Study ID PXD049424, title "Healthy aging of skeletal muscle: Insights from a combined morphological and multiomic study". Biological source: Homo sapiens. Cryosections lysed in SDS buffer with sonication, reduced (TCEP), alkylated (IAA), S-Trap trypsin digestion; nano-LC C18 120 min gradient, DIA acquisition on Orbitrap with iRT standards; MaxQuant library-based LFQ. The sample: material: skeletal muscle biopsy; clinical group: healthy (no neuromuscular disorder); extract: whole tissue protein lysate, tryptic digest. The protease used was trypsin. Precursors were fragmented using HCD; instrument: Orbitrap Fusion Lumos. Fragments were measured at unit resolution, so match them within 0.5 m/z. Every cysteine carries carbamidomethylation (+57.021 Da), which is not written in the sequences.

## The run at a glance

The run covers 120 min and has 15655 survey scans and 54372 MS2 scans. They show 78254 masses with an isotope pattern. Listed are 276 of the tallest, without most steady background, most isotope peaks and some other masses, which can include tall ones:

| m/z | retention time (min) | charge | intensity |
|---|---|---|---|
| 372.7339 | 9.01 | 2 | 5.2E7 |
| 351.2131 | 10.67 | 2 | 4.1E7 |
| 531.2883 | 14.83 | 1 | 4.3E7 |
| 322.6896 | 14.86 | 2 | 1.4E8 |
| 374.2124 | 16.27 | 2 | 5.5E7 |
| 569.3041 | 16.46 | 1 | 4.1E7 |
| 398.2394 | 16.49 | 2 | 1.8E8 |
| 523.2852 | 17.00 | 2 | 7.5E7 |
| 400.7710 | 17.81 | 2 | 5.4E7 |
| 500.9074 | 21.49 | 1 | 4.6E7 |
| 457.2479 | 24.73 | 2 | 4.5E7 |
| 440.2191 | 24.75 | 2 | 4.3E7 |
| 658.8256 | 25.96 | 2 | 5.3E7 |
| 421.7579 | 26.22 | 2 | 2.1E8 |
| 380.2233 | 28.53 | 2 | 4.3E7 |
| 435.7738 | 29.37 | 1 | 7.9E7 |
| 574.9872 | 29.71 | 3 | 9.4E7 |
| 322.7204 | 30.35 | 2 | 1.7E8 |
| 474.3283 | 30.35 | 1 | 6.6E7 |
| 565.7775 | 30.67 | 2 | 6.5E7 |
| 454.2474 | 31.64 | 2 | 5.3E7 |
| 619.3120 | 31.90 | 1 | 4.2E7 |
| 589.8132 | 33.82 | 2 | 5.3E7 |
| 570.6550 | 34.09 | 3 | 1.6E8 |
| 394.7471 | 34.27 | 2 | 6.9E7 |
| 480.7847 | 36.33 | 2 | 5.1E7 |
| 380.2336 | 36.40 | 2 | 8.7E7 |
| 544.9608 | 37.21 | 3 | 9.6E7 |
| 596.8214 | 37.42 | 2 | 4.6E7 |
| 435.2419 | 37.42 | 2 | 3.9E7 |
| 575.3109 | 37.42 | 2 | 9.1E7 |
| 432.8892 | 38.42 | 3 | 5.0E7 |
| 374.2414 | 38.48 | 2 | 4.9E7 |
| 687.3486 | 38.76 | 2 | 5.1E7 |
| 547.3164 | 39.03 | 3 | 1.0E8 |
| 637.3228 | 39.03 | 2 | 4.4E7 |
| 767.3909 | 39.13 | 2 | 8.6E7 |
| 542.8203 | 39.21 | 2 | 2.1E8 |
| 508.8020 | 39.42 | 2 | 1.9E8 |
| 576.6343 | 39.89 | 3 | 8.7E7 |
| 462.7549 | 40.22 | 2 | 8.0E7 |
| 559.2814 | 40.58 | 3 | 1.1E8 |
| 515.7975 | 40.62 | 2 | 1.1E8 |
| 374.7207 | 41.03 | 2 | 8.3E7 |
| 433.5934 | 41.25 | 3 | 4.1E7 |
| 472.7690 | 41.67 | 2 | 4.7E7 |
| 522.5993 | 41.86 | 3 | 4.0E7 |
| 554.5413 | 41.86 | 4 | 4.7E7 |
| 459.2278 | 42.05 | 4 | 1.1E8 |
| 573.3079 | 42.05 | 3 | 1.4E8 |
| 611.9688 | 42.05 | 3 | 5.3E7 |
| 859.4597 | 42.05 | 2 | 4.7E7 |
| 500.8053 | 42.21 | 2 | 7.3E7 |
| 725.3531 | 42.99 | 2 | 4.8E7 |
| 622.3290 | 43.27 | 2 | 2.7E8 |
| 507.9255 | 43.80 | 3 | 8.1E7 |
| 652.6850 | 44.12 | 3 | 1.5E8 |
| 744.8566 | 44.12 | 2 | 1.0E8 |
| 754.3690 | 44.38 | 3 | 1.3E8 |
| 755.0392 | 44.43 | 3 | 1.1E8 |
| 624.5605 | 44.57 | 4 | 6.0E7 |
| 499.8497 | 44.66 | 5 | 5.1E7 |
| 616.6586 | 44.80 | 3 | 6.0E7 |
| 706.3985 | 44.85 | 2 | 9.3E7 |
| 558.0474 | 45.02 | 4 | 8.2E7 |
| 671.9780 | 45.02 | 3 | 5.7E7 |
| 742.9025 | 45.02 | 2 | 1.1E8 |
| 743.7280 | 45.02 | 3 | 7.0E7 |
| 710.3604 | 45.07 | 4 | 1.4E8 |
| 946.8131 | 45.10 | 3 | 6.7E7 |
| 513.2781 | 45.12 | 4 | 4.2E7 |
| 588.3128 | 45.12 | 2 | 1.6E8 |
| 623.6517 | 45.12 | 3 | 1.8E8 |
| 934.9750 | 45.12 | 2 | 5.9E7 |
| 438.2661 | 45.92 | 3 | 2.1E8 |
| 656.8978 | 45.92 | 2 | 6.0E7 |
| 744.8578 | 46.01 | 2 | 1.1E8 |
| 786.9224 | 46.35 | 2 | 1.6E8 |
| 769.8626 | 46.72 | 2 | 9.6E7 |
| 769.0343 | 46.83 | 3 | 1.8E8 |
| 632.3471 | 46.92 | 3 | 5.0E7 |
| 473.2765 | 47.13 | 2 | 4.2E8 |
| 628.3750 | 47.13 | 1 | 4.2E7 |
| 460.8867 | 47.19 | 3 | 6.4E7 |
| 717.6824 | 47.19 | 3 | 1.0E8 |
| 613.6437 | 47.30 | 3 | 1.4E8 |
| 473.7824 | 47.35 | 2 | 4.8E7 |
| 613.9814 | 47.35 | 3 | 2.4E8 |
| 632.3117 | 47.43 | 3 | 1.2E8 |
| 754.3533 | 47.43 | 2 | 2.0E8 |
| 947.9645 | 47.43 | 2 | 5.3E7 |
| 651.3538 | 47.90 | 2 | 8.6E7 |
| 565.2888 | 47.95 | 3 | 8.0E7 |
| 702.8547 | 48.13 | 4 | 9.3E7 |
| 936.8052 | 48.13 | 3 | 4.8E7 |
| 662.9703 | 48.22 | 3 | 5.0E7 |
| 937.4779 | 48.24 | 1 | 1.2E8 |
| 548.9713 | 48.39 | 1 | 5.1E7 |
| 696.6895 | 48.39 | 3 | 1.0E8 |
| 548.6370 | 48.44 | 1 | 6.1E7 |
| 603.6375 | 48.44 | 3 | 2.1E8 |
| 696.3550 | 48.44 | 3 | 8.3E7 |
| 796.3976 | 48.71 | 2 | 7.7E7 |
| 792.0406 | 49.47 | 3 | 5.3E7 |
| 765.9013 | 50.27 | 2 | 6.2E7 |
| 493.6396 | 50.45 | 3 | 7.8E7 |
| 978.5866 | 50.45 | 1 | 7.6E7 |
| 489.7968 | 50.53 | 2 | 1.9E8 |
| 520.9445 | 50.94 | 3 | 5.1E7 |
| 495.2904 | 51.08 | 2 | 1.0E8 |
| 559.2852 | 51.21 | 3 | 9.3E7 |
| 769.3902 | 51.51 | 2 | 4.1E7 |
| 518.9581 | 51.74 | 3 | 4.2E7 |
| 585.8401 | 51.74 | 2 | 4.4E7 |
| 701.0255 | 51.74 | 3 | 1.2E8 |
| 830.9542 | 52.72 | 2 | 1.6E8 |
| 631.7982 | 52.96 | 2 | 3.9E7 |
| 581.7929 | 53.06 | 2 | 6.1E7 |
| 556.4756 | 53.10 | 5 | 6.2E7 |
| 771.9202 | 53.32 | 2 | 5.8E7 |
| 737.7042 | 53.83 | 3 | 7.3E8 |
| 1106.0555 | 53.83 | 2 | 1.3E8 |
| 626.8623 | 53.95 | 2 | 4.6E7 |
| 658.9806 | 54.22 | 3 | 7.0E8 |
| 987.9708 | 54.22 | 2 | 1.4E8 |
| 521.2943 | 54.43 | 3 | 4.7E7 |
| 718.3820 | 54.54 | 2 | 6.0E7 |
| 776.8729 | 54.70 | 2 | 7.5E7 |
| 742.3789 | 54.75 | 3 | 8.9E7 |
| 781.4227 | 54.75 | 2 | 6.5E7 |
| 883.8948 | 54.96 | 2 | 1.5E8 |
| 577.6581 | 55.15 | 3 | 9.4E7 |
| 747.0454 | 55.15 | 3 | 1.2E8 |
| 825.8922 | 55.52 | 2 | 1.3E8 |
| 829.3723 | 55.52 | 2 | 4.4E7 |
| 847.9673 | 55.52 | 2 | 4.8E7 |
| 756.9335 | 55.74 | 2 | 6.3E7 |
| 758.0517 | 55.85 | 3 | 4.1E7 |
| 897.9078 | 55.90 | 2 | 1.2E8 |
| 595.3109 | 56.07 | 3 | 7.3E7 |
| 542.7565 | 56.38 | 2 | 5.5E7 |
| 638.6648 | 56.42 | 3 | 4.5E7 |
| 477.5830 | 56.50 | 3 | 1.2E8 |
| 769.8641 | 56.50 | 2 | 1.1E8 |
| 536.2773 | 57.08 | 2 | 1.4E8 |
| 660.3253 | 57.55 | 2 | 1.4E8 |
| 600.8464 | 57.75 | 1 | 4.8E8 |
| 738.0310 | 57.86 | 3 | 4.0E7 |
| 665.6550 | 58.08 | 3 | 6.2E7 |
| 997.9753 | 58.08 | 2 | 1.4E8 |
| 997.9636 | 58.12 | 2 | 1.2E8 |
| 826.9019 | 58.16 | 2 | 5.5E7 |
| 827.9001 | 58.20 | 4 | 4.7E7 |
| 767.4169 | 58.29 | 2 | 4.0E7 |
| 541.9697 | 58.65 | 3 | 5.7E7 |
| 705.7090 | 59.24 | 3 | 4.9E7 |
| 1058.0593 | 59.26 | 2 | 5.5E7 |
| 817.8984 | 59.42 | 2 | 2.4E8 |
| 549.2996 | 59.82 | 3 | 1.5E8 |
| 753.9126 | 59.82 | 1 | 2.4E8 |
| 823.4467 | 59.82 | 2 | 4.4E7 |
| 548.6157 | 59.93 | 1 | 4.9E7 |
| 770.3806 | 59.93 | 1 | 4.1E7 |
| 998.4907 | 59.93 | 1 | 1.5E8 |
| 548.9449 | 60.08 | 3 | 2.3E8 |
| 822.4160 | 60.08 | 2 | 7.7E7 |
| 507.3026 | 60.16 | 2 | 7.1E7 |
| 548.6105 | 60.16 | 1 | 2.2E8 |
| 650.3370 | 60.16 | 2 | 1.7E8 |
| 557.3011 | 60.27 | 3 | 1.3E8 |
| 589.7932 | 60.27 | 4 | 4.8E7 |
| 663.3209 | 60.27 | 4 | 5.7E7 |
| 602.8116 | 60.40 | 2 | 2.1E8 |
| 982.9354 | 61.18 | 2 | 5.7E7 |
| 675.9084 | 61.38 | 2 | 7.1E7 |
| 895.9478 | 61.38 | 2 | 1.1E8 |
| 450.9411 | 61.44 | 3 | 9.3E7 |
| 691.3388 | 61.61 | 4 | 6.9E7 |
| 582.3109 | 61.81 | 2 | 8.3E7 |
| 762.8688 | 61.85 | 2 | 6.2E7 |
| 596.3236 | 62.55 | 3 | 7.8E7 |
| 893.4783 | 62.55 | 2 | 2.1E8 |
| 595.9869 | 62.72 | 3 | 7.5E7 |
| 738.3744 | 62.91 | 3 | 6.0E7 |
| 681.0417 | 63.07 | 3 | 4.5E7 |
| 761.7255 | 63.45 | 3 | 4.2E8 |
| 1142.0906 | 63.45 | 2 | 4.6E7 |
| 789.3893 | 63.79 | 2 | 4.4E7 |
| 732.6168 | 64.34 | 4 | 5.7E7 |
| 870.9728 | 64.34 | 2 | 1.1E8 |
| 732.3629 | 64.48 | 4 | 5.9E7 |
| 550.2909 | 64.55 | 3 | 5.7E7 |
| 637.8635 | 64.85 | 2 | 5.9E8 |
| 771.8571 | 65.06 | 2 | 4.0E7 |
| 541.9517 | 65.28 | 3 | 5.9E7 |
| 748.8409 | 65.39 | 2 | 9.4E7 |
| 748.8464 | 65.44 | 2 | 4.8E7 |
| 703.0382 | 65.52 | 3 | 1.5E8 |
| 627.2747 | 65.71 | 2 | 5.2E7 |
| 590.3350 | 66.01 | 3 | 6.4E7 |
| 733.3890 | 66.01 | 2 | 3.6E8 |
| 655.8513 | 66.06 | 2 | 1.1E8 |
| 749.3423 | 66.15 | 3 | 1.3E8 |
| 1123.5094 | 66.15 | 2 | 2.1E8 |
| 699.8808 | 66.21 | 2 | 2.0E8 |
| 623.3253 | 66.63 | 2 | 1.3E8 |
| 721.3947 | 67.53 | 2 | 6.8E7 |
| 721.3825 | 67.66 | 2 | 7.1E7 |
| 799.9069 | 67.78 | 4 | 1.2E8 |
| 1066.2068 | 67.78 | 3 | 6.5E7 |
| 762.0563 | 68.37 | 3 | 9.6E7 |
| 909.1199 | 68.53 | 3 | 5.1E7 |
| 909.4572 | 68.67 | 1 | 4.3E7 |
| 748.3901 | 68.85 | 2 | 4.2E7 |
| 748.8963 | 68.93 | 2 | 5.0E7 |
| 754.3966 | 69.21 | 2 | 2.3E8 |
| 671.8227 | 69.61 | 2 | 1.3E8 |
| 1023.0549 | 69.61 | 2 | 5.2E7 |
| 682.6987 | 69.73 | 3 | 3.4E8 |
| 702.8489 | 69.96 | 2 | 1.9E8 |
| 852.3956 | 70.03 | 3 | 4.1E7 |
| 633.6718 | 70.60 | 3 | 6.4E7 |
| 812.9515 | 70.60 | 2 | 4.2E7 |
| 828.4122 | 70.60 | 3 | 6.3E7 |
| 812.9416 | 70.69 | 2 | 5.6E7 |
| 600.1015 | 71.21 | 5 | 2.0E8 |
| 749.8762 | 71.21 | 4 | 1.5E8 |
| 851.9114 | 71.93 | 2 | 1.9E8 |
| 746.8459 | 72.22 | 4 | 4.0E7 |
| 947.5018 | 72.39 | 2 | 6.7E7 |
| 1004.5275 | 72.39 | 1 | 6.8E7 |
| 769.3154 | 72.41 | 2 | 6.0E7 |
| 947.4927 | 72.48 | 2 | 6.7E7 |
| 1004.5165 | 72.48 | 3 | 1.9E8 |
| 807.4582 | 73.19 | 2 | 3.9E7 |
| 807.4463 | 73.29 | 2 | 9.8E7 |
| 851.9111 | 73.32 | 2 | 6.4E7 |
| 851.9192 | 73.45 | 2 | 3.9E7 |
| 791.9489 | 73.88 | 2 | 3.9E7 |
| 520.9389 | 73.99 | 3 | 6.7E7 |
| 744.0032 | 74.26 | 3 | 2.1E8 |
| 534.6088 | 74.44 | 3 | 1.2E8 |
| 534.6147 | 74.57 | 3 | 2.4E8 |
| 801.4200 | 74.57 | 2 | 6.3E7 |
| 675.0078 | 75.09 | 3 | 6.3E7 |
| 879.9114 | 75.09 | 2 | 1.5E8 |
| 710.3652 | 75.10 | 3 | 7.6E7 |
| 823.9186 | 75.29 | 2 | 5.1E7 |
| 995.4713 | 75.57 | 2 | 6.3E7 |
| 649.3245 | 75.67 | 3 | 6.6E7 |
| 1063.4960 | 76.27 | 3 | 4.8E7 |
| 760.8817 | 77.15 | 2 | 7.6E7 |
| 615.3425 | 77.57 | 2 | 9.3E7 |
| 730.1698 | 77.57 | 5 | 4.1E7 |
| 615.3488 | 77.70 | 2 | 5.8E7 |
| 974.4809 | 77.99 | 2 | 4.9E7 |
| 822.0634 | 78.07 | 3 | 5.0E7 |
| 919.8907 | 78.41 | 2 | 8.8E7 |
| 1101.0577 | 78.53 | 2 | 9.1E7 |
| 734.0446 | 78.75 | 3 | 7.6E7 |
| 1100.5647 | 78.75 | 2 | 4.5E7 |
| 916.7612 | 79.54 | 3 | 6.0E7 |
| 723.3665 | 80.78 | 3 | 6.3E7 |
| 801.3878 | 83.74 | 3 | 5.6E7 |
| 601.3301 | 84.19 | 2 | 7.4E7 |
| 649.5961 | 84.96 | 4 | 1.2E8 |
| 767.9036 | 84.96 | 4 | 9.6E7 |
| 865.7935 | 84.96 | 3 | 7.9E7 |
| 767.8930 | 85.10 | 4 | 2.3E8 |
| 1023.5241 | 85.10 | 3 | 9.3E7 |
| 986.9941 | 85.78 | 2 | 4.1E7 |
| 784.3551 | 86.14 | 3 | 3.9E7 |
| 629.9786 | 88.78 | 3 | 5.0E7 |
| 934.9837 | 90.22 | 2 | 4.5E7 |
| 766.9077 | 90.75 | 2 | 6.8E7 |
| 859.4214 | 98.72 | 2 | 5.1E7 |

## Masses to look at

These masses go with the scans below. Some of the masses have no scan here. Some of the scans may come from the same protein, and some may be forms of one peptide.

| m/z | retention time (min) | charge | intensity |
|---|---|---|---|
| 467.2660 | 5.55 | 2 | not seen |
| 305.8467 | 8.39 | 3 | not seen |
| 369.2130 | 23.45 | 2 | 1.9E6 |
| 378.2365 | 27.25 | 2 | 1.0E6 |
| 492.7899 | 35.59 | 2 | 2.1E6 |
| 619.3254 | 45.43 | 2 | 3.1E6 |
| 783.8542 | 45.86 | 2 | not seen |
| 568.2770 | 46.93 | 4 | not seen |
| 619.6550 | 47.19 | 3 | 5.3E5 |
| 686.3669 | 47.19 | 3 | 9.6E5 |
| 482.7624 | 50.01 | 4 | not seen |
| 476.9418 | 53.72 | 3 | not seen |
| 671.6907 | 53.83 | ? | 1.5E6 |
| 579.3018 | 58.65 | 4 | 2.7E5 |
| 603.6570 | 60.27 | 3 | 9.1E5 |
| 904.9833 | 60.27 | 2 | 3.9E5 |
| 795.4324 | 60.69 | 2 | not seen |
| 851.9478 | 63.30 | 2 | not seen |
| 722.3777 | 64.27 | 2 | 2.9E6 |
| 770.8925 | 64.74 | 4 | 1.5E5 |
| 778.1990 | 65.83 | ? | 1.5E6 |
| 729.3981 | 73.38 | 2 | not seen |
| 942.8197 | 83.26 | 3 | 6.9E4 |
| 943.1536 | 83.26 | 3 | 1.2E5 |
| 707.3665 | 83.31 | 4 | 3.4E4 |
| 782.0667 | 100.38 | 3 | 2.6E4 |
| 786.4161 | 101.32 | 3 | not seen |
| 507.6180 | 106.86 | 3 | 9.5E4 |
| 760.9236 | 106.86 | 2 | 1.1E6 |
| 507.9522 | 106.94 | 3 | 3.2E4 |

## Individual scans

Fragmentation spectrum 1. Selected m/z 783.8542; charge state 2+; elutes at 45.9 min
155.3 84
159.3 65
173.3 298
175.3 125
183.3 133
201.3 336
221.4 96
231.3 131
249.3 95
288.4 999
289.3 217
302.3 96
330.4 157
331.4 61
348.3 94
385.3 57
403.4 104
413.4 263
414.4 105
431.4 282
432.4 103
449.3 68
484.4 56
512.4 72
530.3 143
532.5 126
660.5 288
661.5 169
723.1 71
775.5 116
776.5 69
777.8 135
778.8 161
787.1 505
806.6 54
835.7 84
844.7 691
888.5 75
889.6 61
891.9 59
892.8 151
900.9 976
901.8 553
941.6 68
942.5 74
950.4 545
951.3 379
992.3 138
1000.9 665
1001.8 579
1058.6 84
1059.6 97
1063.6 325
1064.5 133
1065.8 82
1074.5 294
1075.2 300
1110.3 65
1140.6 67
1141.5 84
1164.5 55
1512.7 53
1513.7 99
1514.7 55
Putative peptide: WSETPCFEVANAR (confidence 90%)
Fragment annotation:
* 175.3 = y1
* 330.4 = y6(2+)
* 385.3 = b3-H2O
* 403.4 = b3
* 413.4 = y4-H2O
* 431.4 = y4
* 432.4 = y4+i
* 512.4 = y5-H2O
* 530.3 = y5
* 532.5 = y9(2+)
* 806.6 = y7
* 1063.6 = y9
* 1064.5 = y9+i
* 1164.5 = y10

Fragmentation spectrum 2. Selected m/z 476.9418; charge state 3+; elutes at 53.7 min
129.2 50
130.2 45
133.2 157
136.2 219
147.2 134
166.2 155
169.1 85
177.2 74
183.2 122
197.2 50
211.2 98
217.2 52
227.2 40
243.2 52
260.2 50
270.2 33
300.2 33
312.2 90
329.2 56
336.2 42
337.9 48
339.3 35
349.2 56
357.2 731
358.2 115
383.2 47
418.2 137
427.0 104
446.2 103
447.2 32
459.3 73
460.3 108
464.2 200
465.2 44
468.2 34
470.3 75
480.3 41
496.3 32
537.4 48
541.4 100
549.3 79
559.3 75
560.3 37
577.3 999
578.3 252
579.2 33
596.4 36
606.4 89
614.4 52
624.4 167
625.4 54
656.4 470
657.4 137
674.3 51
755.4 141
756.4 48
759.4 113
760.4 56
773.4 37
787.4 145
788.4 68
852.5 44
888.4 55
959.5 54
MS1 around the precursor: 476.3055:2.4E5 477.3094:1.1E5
Putative peptide: KGYDLPVDAIPIK (confidence 99%)
Fragment annotation:
* 136.2 = imm(Y)
* 147.2 = y1
* 169.1 = b2-NH3
* 243.2 = y2-NH3
* 260.2 = y2
* 337.9 = b6(2+)
* 339.3 = y3-H2O
* 349.2 = b3
* 357.2 = y3
* 358.2 = y3+i
* 418.2 = y8-NH3(2+) or y8-H2O(2+)
* 427.0 = y8(2+)
* 446.2 = b4-H2O
* 464.2 = b4
* 465.2 = b4+i
* 470.3 = y4
* 480.3 = b9(2+)
* 541.4 = y5
* 549.3 = a5
* 559.3 = b5-H2O
* 577.3 = b5
* 578.3 = b5+i
* 656.4 = y6
* 657.4 = y6+i
* 674.3 = b6
* 755.4 = y7
* 773.4 = b7
* 852.5 = y8
* 888.4 = b8
* 959.5 = b9

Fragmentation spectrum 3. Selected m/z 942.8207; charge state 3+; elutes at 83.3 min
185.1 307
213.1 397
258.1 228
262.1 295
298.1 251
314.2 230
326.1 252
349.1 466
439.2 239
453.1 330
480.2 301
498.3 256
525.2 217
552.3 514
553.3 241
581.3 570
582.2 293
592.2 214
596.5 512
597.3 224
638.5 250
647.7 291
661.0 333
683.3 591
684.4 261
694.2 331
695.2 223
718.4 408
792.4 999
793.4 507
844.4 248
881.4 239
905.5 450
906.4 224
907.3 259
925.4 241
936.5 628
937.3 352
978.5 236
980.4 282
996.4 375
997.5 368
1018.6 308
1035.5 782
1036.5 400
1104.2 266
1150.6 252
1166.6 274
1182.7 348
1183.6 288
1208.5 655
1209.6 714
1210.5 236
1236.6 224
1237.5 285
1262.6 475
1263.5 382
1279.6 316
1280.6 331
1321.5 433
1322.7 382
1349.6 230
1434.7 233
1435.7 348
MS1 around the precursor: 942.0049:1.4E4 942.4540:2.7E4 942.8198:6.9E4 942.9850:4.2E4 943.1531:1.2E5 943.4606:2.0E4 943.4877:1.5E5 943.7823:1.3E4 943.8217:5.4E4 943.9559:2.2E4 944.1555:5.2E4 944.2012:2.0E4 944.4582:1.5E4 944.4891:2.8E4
Putative peptide: TTIHVMPDTPDILLSR[+0.9840]VNQITMSDK (confidence 99%)
Fragment annotation:
* 262.1 = y2
* 298.1 = b3-H2O
* 349.1 = y3
* 453.1 = b4
* 480.2 = y4
* 552.3 = b5
* 553.3 = b5+i
* 581.3 = y5
* 582.2 = y5+i
* 683.3 = b6
* 684.4 = b6+i
* 694.2 = y6
* 718.4 = b13(2+)
* 792.4 = y21(3+)
* 936.5 = y8
* 937.3 = y8+i
* 978.5 = b9-H2O
* 996.4 = b9
* 1035.5 = y9
* 1036.5 = y9+i
* 1208.5 = b11
* 1279.6 = y11
* 1321.5 = b12
* 1322.7 = b12+i
* 1434.7 = b13

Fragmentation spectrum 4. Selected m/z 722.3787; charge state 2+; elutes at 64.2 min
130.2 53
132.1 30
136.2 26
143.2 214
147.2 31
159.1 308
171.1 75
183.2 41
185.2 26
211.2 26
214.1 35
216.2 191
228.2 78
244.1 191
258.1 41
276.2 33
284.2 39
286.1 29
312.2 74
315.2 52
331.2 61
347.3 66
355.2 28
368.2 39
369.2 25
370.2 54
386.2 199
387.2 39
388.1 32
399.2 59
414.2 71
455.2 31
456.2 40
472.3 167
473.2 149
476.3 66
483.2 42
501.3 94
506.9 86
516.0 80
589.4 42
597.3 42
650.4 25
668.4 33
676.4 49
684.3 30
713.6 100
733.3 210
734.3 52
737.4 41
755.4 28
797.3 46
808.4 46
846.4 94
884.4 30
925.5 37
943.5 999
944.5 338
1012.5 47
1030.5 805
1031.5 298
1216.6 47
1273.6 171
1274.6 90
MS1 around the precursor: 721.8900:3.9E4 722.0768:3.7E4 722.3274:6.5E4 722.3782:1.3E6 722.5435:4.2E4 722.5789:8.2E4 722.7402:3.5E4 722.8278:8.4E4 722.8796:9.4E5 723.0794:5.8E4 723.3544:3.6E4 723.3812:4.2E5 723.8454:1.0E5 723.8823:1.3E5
Putative peptide: GIGWSPLGSLEAEK (confidence 99%)
Fragment annotation:
* 143.2 = a2
* 147.2 = y1
* 159.1 = imm(W)
* 171.1 = b2
* 228.2 = b3
* 258.1 = y2-H2O
* 276.2 = y2
* 347.3 = y3
* 386.2 = a4
* 414.2 = b4
* 472.3 = y9(2+)
* 476.3 = y4
* 483.2 = b5-H2O
* 501.3 = b5
* 506.9 = y10-H2O(2+)
* 516.0 = y10(2+)
* 589.4 = y5
* 676.4 = y6
* 713.6 = precursor-H2O(2+)
* 733.3 = y7
* 734.3 = y7+i
* 846.4 = y8
* 925.5 = y9-H2O
* 943.5 = y9
* 944.5 = y9+i
* 1012.5 = y10-H2O
* 1030.5 = y10
* 1031.5 = y10+i
* 1216.6 = y11
* 1273.6 = y12
* 1274.6 = y12+i

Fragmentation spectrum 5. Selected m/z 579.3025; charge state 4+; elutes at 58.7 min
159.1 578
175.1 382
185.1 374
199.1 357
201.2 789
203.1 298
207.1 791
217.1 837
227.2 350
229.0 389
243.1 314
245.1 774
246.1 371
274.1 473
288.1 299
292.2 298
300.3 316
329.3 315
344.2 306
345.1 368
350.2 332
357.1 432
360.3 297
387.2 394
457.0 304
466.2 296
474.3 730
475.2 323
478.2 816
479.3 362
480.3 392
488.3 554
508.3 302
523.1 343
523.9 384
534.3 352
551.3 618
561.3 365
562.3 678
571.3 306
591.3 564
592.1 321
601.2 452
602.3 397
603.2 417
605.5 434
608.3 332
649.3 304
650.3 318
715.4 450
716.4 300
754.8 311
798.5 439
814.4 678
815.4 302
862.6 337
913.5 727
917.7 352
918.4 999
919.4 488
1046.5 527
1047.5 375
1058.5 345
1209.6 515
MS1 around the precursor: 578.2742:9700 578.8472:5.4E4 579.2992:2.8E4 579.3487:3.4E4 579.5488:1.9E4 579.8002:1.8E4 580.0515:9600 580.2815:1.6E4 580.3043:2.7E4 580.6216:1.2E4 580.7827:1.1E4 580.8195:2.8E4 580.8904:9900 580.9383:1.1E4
Putative peptide: KAYDLQSDAIYKSDLEWLR (confidence 90%)
Fragment annotation:
* 159.1 = imm(W)
* 175.1 = y1
* 288.1 = y2
* 360.3 = b6(2+)
* 466.2 = b12(3+)
* 474.3 = y3
* 478.2 = b4
* 591.3 = b5
* 603.2 = y4
* 605.5 = y9(2+)
* 716.4 = y5
* 754.8 = y12(2+)
* 798.5 = y13(2+)
* 862.6 = y14(2+)
* 918.4 = y7
* 919.4 = y7+i
* 1046.5 = y8
* 1047.5 = y8+i
* 1209.6 = y9

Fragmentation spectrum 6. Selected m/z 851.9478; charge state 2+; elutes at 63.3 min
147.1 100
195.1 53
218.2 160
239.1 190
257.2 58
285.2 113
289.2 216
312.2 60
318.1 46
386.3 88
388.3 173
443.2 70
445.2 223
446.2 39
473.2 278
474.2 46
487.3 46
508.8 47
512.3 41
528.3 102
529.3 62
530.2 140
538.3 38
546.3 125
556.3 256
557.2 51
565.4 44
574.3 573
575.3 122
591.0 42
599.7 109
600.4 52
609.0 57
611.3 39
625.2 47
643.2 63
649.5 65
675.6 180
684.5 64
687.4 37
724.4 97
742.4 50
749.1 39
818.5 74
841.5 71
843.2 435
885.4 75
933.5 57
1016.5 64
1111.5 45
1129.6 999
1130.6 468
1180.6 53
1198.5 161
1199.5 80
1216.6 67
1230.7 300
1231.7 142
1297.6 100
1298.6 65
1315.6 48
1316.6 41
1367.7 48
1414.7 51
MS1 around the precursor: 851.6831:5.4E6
Putative peptide: TSFHTPVDMLSVVAAK (confidence 99%)
Fragment annotation:
* 147.1 = y1
* 218.2 = y2
* 289.2 = y3
* 318.1 = b3-H2O
* 388.3 = y4
* 445.2 = a4
* 473.2 = b4
* 474.2 = b4+i
* 487.3 = y5
* 546.3 = a5
* 556.3 = b5-H2O
* 557.2 = b5-H2O+i
* 574.3 = b5 or y6
* 643.2 = a6
* 675.6 = y13-H2O(2+)
* 684.5 = y13(2+)
* 687.4 = y7
* 742.4 = a7
* 818.5 = y8
* 843.2 = precursor-H2O(2+)
* 885.4 = b8
* 933.5 = y9
* 1016.5 = b9
* 1129.6 = y11
* 1130.6 = y11+i
* 1198.5 = b11-H2O
* 1199.5 = b11-H2O+i
* 1216.6 = b11
* 1230.7 = y12
* 1231.7 = y12+i
* 1297.6 = b12-H2O
* 1298.6 = b12-H2O+i
* 1315.6 = b12
* 1316.6 = b12+i
* 1367.7 = y13
* 1414.7 = b13

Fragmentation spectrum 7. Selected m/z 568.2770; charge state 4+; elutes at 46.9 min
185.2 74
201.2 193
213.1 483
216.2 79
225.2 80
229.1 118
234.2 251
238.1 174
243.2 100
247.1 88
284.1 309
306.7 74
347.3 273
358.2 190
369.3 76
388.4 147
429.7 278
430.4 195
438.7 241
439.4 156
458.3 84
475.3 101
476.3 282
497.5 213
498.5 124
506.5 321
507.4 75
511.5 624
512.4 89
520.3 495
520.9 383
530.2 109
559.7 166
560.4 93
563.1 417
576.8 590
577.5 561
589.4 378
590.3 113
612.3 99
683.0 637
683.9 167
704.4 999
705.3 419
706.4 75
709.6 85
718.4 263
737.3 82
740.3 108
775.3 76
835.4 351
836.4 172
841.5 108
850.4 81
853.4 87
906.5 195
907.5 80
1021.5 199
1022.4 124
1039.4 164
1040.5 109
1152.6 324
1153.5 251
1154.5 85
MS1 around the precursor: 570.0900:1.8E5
Putative peptide: HSLHHYTYLPDAMDLELSK (confidence 99%)
Fragment annotation:
* 216.2 = y2-H2O
* 225.2 = b2
* 234.2 = y2
* 238.1 = b4(2+)
* 306.7 = b5(2+)
* 347.3 = y3
* 388.4 = b6(2+)
* 438.7 = b7(2+)
* 458.3 = y4-H2O
* 475.3 = b4
* 476.3 = y4
* 511.5 = y9(2+)
* 520.3 = b8(2+)
* 559.7 = y10(2+)
* 576.8 = b9(2+)
* 589.4 = y5
* 590.3 = y5+i
* 612.3 = b5
* 683.0 = b11(2+)
* 704.4 = y6
* 705.3 = y6+i
* 709.6 = b12-H2O(2+)
* 718.4 = b12(2+)
* 775.3 = b6
* 835.4 = y7
* 836.4 = y7+i
* 841.5 = b14(2+)
* 906.5 = y8
* 907.5 = y8+i
* 1021.5 = y9 or b8-H2O
* 1039.4 = b8
* 1040.5 = b8+i
* 1152.6 = b9
* 1153.5 = b9+i

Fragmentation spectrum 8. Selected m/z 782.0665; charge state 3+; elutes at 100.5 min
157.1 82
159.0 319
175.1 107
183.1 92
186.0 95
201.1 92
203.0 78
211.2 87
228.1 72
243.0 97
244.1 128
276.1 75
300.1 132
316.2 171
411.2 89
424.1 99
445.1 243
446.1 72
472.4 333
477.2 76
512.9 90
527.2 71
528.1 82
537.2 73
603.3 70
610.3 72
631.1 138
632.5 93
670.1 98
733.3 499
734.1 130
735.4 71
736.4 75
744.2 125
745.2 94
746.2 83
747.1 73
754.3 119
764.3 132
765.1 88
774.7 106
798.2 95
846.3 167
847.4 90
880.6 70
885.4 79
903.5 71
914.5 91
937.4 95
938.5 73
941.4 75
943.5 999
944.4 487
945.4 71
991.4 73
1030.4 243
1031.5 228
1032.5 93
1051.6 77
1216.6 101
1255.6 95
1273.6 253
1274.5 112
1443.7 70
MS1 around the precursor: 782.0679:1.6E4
Putative peptide: SDLEWLRGIGWSPLGSLEAEK selected as M+1 (confidence 90%)
Fragment annotation:
* 159.0 = imm(W)
* 175.1 = a2
* 203.0 = b2
* 276.1 = y2
* 316.2 = b3 or b5(2+)
* 445.1 = b4
* 446.1 = b4+i
* 472.4 = y9(2+)
* 603.3 = a5
* 631.1 = b5
* 733.3 = y7
* 734.1 = y7+i
* 744.2 = b6
* 846.3 = y8
* 847.4 = y8+i
* 943.5 = y9
* 944.4 = y9+i
* 1030.4 = y10
* 1216.6 = y11
* 1273.6 = y12
* 1274.5 = y12+i
* 1443.7 = y14

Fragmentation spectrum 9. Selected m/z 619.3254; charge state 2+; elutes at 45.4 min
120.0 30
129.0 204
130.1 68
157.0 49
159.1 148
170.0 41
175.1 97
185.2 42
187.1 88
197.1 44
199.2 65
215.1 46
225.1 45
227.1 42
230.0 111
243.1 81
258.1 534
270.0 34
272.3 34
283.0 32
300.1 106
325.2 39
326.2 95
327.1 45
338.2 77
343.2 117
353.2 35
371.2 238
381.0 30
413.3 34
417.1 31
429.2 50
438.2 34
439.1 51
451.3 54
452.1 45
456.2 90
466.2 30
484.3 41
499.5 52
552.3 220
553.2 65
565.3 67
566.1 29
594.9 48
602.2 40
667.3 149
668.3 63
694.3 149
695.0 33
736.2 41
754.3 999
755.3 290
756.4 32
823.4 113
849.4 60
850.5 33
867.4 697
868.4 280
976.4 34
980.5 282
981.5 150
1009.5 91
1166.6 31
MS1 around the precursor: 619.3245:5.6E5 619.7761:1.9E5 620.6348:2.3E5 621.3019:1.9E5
Putative peptide: AGELLSDTIYR (confidence 99%)
Fragment annotation:
* 129.0 = b2
* 157.0 = y1-H2O
* 175.1 = y1
* 230.0 = a3
* 258.1 = b3
* 338.2 = y2
* 343.2 = a4
* 353.2 = b4-H2O
* 371.2 = b4
* 451.3 = y3
* 466.2 = b5-H2O
* 484.3 = b5
* 552.3 = y4
* 667.3 = y5
* 736.2 = y6-H2O
* 754.3 = y6
* 755.3 = y6+i
* 849.4 = y7-H2O
* 867.4 = y7
* 868.4 = y7+i
* 980.5 = y8
* 981.5 = y8+i
* 1166.6 = y10

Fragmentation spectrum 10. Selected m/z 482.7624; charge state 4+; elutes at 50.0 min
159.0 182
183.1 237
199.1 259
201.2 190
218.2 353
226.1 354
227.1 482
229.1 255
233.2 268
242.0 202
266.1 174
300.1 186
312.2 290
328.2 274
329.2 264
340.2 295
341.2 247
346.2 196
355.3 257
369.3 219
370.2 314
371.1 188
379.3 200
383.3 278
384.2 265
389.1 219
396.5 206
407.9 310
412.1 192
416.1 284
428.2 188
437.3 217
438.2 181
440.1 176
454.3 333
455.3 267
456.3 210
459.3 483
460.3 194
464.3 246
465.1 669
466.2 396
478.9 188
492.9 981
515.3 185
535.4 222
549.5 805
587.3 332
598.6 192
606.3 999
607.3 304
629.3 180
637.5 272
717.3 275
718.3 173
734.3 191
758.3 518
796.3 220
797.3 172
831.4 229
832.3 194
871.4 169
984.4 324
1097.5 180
Putative peptide: HKYTIDPELPQFIQAK (confidence 99%)
Fragment annotation:
* 201.2 = y2-NH3
* 218.2 = y2
* 266.1 = b2
* 346.2 = y3
* 412.1 = b3-NH3
* 428.2 = b7(2+)
* 459.3 = y4
* 460.3 = y4+i
* 492.9 = b8(2+)
* 549.5 = b9(2+)
* 606.3 = y5
* 607.3 = y5+i
* 717.3 = y6-NH3
* 734.3 = y6
* 758.3 = b6
* 831.4 = y7
* 984.4 = b8
* 1097.5 = b9

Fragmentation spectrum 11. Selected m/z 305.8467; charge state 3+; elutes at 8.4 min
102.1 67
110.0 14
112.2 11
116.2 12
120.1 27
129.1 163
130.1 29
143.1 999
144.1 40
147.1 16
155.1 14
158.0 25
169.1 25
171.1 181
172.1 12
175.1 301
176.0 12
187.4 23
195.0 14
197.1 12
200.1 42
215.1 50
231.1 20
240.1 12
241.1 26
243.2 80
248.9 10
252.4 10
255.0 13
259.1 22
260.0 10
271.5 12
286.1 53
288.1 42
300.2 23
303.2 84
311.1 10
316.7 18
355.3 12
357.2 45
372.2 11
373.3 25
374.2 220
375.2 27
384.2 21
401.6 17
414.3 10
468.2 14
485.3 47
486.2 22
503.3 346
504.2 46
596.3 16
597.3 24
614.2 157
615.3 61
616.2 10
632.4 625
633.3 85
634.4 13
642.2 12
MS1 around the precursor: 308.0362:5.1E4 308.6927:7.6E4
Putative peptide: LGLEEAKR (confidence 99%)
Fragment annotation:
* 143.1 = a2
* 158.0 = y1-NH3
* 171.1 = b2
* 175.1 = y1
* 243.2 = y4-H2O(2+) or y6-H2O(3+)
* 303.2 = y2
* 357.2 = y3-NH3
* 373.3 = y6(2+)
* 374.2 = y3
* 375.2 = y3+i
* 485.3 = y4-H2O
* 503.3 = y4
* 504.2 = y4+i
* 614.2 = y5-H2O
* 632.4 = y5
* 633.3 = y5+i

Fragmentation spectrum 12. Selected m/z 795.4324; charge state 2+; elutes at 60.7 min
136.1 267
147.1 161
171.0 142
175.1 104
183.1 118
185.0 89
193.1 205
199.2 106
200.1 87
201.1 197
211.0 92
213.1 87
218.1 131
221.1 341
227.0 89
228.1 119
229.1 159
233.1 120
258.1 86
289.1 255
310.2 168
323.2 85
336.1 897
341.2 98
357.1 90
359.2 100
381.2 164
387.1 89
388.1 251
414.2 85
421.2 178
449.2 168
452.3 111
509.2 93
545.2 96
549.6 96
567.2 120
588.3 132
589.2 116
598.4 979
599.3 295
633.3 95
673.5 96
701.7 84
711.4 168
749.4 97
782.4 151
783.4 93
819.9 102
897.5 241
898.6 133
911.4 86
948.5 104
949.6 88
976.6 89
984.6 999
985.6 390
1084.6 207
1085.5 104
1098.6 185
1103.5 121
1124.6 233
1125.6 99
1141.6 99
Putative peptide: GYDLRSDAIPIVAAK selected as M+1 (confidence 90%)
Fragment annotation:
* 136.1 = imm(Y)
* 147.1 = y1
* 193.1 = a2
* 201.1 = y2-NH3
* 218.1 = y2
* 221.1 = b2
* 289.1 = y3
* 336.1 = b3
* 388.1 = y4
* 421.2 = a4
* 449.2 = b4
* 588.3 = b5-NH3
* 598.4 = y6
* 599.3 = y6+i
* 711.4 = y7
* 782.4 = y8
* 783.4 = y8+i
* 897.5 = y9
* 898.6 = y9+i
* 984.6 = y10
* 985.6 = y10+i

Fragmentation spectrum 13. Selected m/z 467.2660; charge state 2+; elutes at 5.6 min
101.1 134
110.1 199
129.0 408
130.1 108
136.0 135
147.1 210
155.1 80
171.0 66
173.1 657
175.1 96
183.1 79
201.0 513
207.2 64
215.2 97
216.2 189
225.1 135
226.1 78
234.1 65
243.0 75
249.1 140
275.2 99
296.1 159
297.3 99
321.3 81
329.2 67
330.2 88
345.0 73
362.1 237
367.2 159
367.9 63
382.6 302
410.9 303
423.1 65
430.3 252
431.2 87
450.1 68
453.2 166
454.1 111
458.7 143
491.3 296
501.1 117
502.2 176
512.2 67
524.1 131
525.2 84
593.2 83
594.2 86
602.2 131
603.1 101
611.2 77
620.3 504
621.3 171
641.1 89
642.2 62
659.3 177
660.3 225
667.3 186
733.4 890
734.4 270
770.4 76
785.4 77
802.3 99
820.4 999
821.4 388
Putative peptide: LSLEESKK (confidence 99%)
Fragment annotation:
* 129.0 = y1-H2O
* 147.1 = y1
* 173.1 = a2
* 183.1 = b2-H2O
* 201.0 = b2
* 275.2 = y2
* 296.1 = b3-H2O
* 362.1 = y3
* 367.2 = y6(2+)
* 410.9 = y7(2+)
* 491.3 = y4
* 602.2 = y5-H2O
* 620.3 = y5
* 621.3 = y5+i
* 659.3 = b6
* 733.4 = y6
* 734.4 = y6+i
* 770.4 = b7-NH3
* 802.3 = y7-H2O
* 820.4 = y7
* 821.4 = y7+i

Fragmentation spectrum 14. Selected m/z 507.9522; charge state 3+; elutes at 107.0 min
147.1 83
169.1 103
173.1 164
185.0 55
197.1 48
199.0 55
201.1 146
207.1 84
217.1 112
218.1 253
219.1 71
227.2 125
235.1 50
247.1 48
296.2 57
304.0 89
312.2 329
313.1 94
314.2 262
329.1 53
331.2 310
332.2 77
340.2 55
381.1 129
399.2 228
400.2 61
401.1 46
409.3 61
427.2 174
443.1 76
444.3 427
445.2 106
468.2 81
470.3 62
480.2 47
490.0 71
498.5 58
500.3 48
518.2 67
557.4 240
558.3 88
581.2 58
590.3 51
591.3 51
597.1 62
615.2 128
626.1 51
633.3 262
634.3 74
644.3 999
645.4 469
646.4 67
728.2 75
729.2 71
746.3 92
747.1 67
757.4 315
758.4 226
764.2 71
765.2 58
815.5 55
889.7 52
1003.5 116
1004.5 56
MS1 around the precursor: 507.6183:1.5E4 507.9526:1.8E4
Putative peptide: FSSPVDMLSILLAK selected as M+1 (confidence 99%)
Fragment annotation:
* 147.1 = y1
* 201.1 = y2-NH3
* 207.1 = a2
* 217.1 = b2-H2O
* 218.1 = y2
* 235.1 = b2
* 304.0 = b3-H2O
* 314.2 = y3-NH3
* 331.2 = y3
* 427.2 = y4-NH3
* 444.3 = y4
* 445.2 = y4+i
* 500.3 = b5-H2O
* 518.2 = b5
* 557.4 = y5
* 558.3 = y5+i
* 615.2 = b6-H2O
* 633.3 = b6
* 634.3 = b6+i
* 644.3 = y6
* 645.4 = y6+i
* 746.3 = b7-H2O
* 757.4 = y7
* 764.2 = b7
* 1003.5 = y9
* 1004.5 = y9+i

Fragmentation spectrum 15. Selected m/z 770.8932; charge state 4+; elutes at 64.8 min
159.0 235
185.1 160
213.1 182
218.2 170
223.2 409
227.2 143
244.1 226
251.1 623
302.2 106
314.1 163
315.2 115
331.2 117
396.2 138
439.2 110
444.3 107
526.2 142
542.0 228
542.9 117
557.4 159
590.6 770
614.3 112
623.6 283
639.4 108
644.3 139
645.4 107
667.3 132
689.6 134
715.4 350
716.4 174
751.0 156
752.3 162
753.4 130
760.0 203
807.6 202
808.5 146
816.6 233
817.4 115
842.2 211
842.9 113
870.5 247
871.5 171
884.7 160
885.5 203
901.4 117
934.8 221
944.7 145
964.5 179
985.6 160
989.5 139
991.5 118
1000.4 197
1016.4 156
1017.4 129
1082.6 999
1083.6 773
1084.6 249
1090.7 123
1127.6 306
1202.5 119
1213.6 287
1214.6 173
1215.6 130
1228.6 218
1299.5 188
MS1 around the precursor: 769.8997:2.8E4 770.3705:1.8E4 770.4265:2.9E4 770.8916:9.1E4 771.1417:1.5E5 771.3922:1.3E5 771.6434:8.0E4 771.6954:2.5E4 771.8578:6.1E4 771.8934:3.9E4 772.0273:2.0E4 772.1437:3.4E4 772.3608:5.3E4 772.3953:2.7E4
Putative peptide: HLYTEAWDADKTSIHVMPDTPDILLAK (confidence 99%)
Fragment annotation:
* 159.0 = imm(W)
* 218.2 = y2
* 223.2 = a2
* 251.1 = b2
* 314.1 = y3-NH3
* 331.2 = y3
* 396.2 = b3-H2O
* 444.3 = y4
* 542.0 = y10(2+)
* 557.4 = y5
* 590.6 = b15(3+)
* 644.3 = b5
* 667.3 = b17(3+)
* 715.4 = b6
* 716.4 = b6+i
* 751.0 = b13-H2O(2+)
* 760.0 = b13(2+)
* 816.6 = b14(2+) or y15-H2O(2+)
* 870.5 = y8
* 871.5 = y8+i
* 901.4 = b7
* 985.6 = y9
* 1000.4 = b17(2+)
* 1016.4 = b8
* 1017.4 = b8+i
* 1082.6 = y10
* 1083.6 = y10+i
* 1090.7 = y20(2+)
* 1202.5 = b10
* 1213.6 = y11
* 1214.6 = y11+i

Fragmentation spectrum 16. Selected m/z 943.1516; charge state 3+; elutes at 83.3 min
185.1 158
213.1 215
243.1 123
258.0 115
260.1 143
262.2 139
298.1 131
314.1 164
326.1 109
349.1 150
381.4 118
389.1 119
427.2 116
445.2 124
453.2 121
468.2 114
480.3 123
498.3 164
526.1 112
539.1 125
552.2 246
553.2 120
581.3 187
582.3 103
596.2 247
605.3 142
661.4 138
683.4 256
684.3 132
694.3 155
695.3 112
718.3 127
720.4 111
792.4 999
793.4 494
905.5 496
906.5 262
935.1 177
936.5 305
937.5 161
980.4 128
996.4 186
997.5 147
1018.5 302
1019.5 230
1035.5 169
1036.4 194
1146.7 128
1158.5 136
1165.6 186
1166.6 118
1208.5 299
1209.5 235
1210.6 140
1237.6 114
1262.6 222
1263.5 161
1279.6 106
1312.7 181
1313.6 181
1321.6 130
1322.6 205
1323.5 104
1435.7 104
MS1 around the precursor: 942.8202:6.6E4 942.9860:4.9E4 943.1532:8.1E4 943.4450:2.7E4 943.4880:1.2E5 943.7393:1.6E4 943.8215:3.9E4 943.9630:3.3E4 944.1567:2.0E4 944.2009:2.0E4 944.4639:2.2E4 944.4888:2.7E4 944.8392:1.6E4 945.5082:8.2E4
Putative peptide: TTIHVMPDTPDILLSRVN[+0.9840]QITMSDK selected as M+1 (confidence 60%) / TTIHVMPDTPDILLSRVNQ[+0.9840]ITMSDK selected as M+1 (confidence 30%)
Fragment annotation for the leading candidate:
* 185.1 = b2-H2O
* 262.2 = y2
* 298.1 = b3-H2O
* 349.1 = y3
* 453.2 = b4
* 480.3 = y4
* 552.2 = b5
* 553.2 = b5+i
* 581.3 = y5
* 661.4 = b12(2+)
* 683.4 = b6
* 684.3 = b6+i
* 694.3 = y6
* 718.3 = b13(2+)
* 792.4 = y21(3+)
* 996.4 = b9
* 997.5 = b9+i
* 1018.5 = y9-H2O
* 1019.5 = y9-H2O+i
* 1036.4 = y9
* 1208.5 = b11
* 1209.5 = b11+i
* 1262.6 = y11-NH3
* 1263.5 = y11-NH3+i
* 1279.6 = y11
* 1312.7 = y23(2+)
* 1321.6 = b12

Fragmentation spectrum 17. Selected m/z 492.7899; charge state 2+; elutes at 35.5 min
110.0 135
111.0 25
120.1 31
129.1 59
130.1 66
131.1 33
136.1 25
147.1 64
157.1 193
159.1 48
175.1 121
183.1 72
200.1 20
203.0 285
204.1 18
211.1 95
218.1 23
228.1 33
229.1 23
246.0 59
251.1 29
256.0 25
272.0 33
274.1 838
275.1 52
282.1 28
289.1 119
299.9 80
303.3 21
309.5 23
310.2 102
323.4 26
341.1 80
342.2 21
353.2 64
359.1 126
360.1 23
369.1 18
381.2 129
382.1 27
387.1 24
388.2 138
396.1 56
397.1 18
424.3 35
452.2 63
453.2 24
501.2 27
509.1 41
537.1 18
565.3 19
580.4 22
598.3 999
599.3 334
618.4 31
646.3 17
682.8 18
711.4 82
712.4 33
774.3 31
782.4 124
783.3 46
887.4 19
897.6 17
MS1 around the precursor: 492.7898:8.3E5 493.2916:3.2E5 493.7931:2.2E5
Putative peptide: SDAIPIVAAK (confidence 99%)
Fragment annotation:
* 129.1 = y1-H2O
* 130.1 = y1-NH3
* 147.1 = y1
* 175.1 = a2
* 200.1 = y2-H2O
* 203.0 = b2
* 218.1 = y2
* 246.0 = a3
* 251.1 = y5(2+)
* 256.0 = b3-H2O
* 274.1 = b3
* 289.1 = y3
* 359.1 = a4
* 369.1 = b4-H2O
* 387.1 = b4
* 388.2 = y4
* 501.2 = y5
* 598.3 = y6
* 599.3 = y6+i
* 711.4 = y7
* 712.4 = y7+i
* 782.4 = y8
* 783.3 = y8+i

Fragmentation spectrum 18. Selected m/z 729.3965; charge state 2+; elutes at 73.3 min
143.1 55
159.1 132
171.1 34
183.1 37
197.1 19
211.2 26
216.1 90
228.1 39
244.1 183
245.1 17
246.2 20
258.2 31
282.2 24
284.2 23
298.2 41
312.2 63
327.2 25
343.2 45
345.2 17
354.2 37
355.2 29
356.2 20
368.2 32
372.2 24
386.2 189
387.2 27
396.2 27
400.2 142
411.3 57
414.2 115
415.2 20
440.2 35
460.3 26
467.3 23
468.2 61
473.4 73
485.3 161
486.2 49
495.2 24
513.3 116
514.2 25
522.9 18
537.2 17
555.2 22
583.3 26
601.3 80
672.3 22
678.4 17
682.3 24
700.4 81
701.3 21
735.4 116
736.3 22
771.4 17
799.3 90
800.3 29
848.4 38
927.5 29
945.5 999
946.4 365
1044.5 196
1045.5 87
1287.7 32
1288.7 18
Putative peptide: GIGWVPIGSMDVVK (confidence 99%)
Fragment annotation:
* 143.1 = a2
* 159.1 = imm(W)
* 171.1 = b2
* 246.2 = y2
* 327.2 = y3-H2O
* 345.2 = y3
* 368.2 = y7(2+)
* 386.2 = a4
* 396.2 = b4-H2O
* 414.2 = b4
* 415.2 = b4+i
* 460.3 = y4
* 473.4 = y9(2+)
* 485.3 = a5
* 495.2 = b5-H2O
* 513.3 = b5
* 514.2 = b5+i
* 678.4 = y6
* 735.4 = y7
* 736.3 = y7+i
* 848.4 = y8
* 927.5 = y9-H2O
* 945.5 = y9
* 946.4 = y9+i
* 1044.5 = y10
* 1045.5 = y10+i
* 1287.7 = y12
* 1288.7 = y12+i

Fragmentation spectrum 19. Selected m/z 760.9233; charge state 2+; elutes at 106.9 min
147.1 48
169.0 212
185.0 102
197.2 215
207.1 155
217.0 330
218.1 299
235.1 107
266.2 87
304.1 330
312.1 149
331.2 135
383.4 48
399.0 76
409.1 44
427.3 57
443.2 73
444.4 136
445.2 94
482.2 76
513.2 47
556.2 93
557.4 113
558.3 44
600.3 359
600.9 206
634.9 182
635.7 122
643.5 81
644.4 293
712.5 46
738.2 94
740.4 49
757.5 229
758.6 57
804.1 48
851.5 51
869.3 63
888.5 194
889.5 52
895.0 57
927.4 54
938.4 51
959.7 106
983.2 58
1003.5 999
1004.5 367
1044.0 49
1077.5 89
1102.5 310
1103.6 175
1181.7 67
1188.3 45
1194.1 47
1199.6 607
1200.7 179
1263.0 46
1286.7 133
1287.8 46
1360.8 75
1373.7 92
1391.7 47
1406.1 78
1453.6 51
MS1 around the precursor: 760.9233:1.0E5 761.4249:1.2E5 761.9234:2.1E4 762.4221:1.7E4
Putative peptide: FSSPVDMLSILLAK (confidence 99%)
Fragment annotation:
* 147.1 = y1
* 207.1 = a2
* 217.0 = b2-H2O
* 218.1 = y2
* 235.1 = b2
* 304.1 = b3-H2O
* 331.2 = y3
* 427.3 = y4-NH3
* 444.4 = y4
* 557.4 = y5
* 558.3 = y5+i
* 600.3 = y11(2+)
* 634.9 = y12-H2O(2+)
* 644.4 = y6
* 740.4 = y7-NH3
* 757.5 = y7
* 758.6 = y7+i
* 888.5 = y8
* 889.5 = y8+i
* 1003.5 = y9
* 1004.5 = y9+i
* 1077.5 = b10
* 1102.5 = y10
* 1103.6 = y10+i
* 1181.7 = y11-H2O
* 1199.6 = y11
* 1200.7 = y11+i
* 1286.7 = y12
* 1287.8 = y12+i
* 1373.7 = y13

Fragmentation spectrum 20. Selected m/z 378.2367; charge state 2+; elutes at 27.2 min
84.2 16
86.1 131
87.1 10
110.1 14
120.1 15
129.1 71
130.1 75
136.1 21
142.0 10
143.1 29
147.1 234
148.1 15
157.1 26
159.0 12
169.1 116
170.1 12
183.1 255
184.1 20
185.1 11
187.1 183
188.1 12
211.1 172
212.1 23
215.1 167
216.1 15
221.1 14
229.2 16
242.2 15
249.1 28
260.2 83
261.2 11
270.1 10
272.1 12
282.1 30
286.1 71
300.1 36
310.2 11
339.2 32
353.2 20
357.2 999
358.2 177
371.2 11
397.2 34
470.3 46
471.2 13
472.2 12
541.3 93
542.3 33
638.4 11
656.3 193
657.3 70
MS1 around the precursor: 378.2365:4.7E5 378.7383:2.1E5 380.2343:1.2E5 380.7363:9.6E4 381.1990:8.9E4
Relative to scan 2, this peptide measures about 673.34 Da lighter. Shared peaks include scan 2's y1, y2, y3, y4, y5 and y6. Shifted by that mass: that scan's b8 to 215.1 (b2 here), b9 to 286.1 (b3 here).
Putative peptide: VDAIPIK (confidence 99%)
Fragment annotation:
* 86.1 = imm(L/I)
* 129.1 = y1-H2O
* 130.1 = y1-NH3
* 147.1 = y1
* 187.1 = a2
* 215.1 = b2
* 260.2 = y2
* 286.1 = b3
* 339.2 = y3-H2O
* 357.2 = y3
* 358.2 = y3+i
* 470.3 = y4
* 471.2 = y4+i
* 541.3 = y5
* 542.3 = y5+i
* 656.3 = y6
* 657.3 = y6+i

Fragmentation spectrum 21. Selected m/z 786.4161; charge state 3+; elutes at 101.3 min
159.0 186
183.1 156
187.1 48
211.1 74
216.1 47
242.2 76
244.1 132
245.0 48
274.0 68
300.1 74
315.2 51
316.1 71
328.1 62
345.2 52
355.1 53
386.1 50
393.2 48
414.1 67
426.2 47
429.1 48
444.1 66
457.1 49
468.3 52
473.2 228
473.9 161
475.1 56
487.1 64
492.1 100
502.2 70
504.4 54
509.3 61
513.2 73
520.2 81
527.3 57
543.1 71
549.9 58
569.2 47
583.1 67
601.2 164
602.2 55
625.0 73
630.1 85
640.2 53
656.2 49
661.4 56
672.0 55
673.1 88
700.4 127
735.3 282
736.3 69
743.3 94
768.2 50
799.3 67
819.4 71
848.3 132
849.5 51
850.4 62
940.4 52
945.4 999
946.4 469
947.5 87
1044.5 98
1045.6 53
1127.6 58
Relative to scan 18, this peptide measures about 899.45 Da heavier. Shared peaks include scan 18's y3, y7, y8, y9, y9(2+) and y10.
Putative peptide: SDLQWLR[+0.9840]GIGWVPIGSMDVVK (confidence 90%)
Fragment annotation:
* 159.0 = imm(W)
* 316.1 = b3
* 328.1 = y3-NH3
* 345.2 = y3
* 426.2 = b4-H2O
* 444.1 = b4
* 473.2 = y9(2+)
* 630.1 = b5
* 735.3 = y7
* 736.3 = y7+i
* 743.3 = b6
* 848.3 = y8
* 849.5 = y8+i
* 945.4 = y9
* 946.4 = y9+i
* 1044.5 = y10
* 1045.6 = y10+i
* 1127.6 = b10

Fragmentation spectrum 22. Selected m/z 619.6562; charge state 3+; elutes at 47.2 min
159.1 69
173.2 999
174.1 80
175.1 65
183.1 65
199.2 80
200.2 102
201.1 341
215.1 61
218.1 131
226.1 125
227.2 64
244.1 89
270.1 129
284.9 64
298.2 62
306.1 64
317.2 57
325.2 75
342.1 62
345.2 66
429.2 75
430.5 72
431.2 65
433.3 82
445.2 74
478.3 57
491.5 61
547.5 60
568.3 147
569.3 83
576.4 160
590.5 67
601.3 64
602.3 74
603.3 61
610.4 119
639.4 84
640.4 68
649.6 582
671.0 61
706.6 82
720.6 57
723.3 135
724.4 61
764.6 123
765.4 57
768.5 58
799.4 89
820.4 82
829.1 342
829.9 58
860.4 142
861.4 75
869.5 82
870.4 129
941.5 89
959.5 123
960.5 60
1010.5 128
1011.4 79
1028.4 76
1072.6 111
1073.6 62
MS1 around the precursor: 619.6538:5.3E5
Putative peptide: SLEDDPKLVHFMQVAK (confidence 99%)
Fragment annotation:
* 159.1 = y3(2+)
* 173.2 = a2
* 183.1 = b2-H2O
* 200.2 = y2-H2O
* 201.1 = b2
* 218.1 = y2
* 317.2 = y3
* 433.3 = y11(3+)
* 576.4 = y5
* 649.6 = y11(2+)
* 723.3 = y6
* 724.4 = y6+i
* 764.6 = y13(2+)
* 829.1 = y14(2+)
* 860.4 = y7
* 861.4 = y7+i
* 959.5 = y8
* 960.5 = y8+i
* 1072.6 = y9
* 1073.6 = y9+i

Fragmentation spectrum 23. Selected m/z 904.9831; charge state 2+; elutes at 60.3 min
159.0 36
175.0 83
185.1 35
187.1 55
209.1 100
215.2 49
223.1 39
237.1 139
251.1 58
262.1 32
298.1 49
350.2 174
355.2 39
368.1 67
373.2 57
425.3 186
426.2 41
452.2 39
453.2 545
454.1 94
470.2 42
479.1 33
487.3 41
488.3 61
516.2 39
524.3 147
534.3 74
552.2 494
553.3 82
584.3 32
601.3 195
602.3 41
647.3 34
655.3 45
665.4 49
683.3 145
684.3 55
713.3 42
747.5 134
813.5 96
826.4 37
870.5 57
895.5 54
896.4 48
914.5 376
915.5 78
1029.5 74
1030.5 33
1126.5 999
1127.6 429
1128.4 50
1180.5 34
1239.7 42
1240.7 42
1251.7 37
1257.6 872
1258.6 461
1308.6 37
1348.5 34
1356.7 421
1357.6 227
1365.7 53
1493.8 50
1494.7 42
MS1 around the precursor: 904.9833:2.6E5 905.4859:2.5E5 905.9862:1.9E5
Compared with scan 3, this peptide measures about 1017.49 Da lighter. Shared peaks include scan 3's b4, b5 and b6. Shifted by that mass: scan 3's y11 to 262.1 (y2 here).
Putative peptide: TTIHVMPDTPDILLSR (confidence 99%)
Fragment annotation:
* 175.0 = y1 or a2
* 185.1 = b2-H2O
* 262.1 = y2
* 298.1 = b3-H2O
* 425.3 = a4
* 453.2 = b4
* 454.1 = b4+i
* 470.2 = y4-H2O
* 488.3 = y4
* 524.3 = a5
* 534.3 = b5-H2O
* 552.2 = b5
* 553.3 = b5+i
* 584.3 = y5-NH3
* 601.3 = y5
* 602.3 = y5+i
* 655.3 = a6
* 665.4 = b6-H2O
* 683.3 = b6
* 684.3 = b6+i
* 747.5 = y13(2+)
* 813.5 = y7
* 914.5 = y8
* 915.5 = y8+i
* 1029.5 = y9
* 1030.5 = y9+i
* 1126.5 = y10
* 1127.6 = y10+i
* 1180.5 = a11
* 1239.7 = y11-H2O
* 1240.7 = y11-NH3
* 1257.6 = y11
* 1258.6 = y11+i
* 1356.7 = y12
* 1357.6 = y12+i
* 1493.8 = y13
* 1494.7 = y13+i

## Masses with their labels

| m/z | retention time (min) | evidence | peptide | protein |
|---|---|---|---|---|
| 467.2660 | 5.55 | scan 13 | LSLEESKK | NEB |
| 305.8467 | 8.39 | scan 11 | LGLEEAKR | NEB |
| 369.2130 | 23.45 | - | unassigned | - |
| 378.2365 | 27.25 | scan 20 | VDAIPIK | NEB |
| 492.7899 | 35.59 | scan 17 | SDAIPIVAAK | NEB |
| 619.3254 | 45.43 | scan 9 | AGELLSDTIYR | NEB |
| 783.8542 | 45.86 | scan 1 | WSETPCFEVANAR | NEB |
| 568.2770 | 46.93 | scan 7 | HSLHHYTYLPDAMDLELSK | NEB |
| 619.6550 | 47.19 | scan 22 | SLEDDPKLVHFMQVAK | NEB |
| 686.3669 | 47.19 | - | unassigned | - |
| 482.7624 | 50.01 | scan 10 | HKYTIDPELPQFIQAK | NEB |
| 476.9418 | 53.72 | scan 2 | KGYDLPVDAIPIK | NEB |
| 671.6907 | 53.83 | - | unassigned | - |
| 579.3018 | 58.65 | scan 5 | KAYDLQSDAIYKSDLEWLR | NEB |
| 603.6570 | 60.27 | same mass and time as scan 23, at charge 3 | TTIHVMPDTPDILLSR | NEB |
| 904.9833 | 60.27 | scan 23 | TTIHVMPDTPDILLSR | NEB |
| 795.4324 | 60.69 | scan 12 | GYDLRSDAIPIVAAK selected as M+1 | NEB |
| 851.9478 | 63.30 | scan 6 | TSFHTPVDMLSVVAAK | NEB |
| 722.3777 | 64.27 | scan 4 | GIGWSPLGSLEAEK | NEB |
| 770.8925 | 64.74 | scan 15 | HLYTEAWDADKTSIHVMPDTPDILLAK | NEB |
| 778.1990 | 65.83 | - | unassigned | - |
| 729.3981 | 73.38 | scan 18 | GIGWVPIGSMDVVK | NEB |
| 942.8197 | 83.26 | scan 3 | TTIHVMPDTPDILLSR[+0.9840]VNQITMSDK | NEB |
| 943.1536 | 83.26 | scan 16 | TTIHVMPDTPDILLSRVN[+0.9840]QITMSDK selected as M+1 (uncertain) | NEB |
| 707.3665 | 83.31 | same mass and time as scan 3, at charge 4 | TTIHVMPDTPDILLSR[+0.9840]VNQITMSDK | NEB |
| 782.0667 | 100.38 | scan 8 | SDLEWLRGIGWSPLGSLEAEK selected as M+1 | NEB |
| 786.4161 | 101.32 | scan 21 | SDLQWLR[+0.9840]GIGWVPIGSMDVVK | NEB |
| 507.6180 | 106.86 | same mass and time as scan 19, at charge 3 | FSSPVDMLSILLAK | NEB |
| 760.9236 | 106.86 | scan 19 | FSSPVDMLSILLAK | NEB |
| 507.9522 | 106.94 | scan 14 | FSSPVDMLSILLAK selected as M+1 | NEB |

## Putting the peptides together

- Scans 1, 2, 3, 4, 5, 6, 7, 8, 9, 10, 11, 12, 13, 14, 15, 16, 17, 18, 19, 20, 21, 22 and 23: 21 peptides of Nebulin (NEB, P20929). These scans cover residues 289-301, 1163-1181, 1514-1529, 1758-1782, 1836-1851, 1867-1882, 2030-2037, 2414-2434, 2525-2537, 2760-2767, 3012-3026, 3143-3163, 3653-3663, 3860-3878, 3936-3962 and 4058-4071 of its 8525 residues.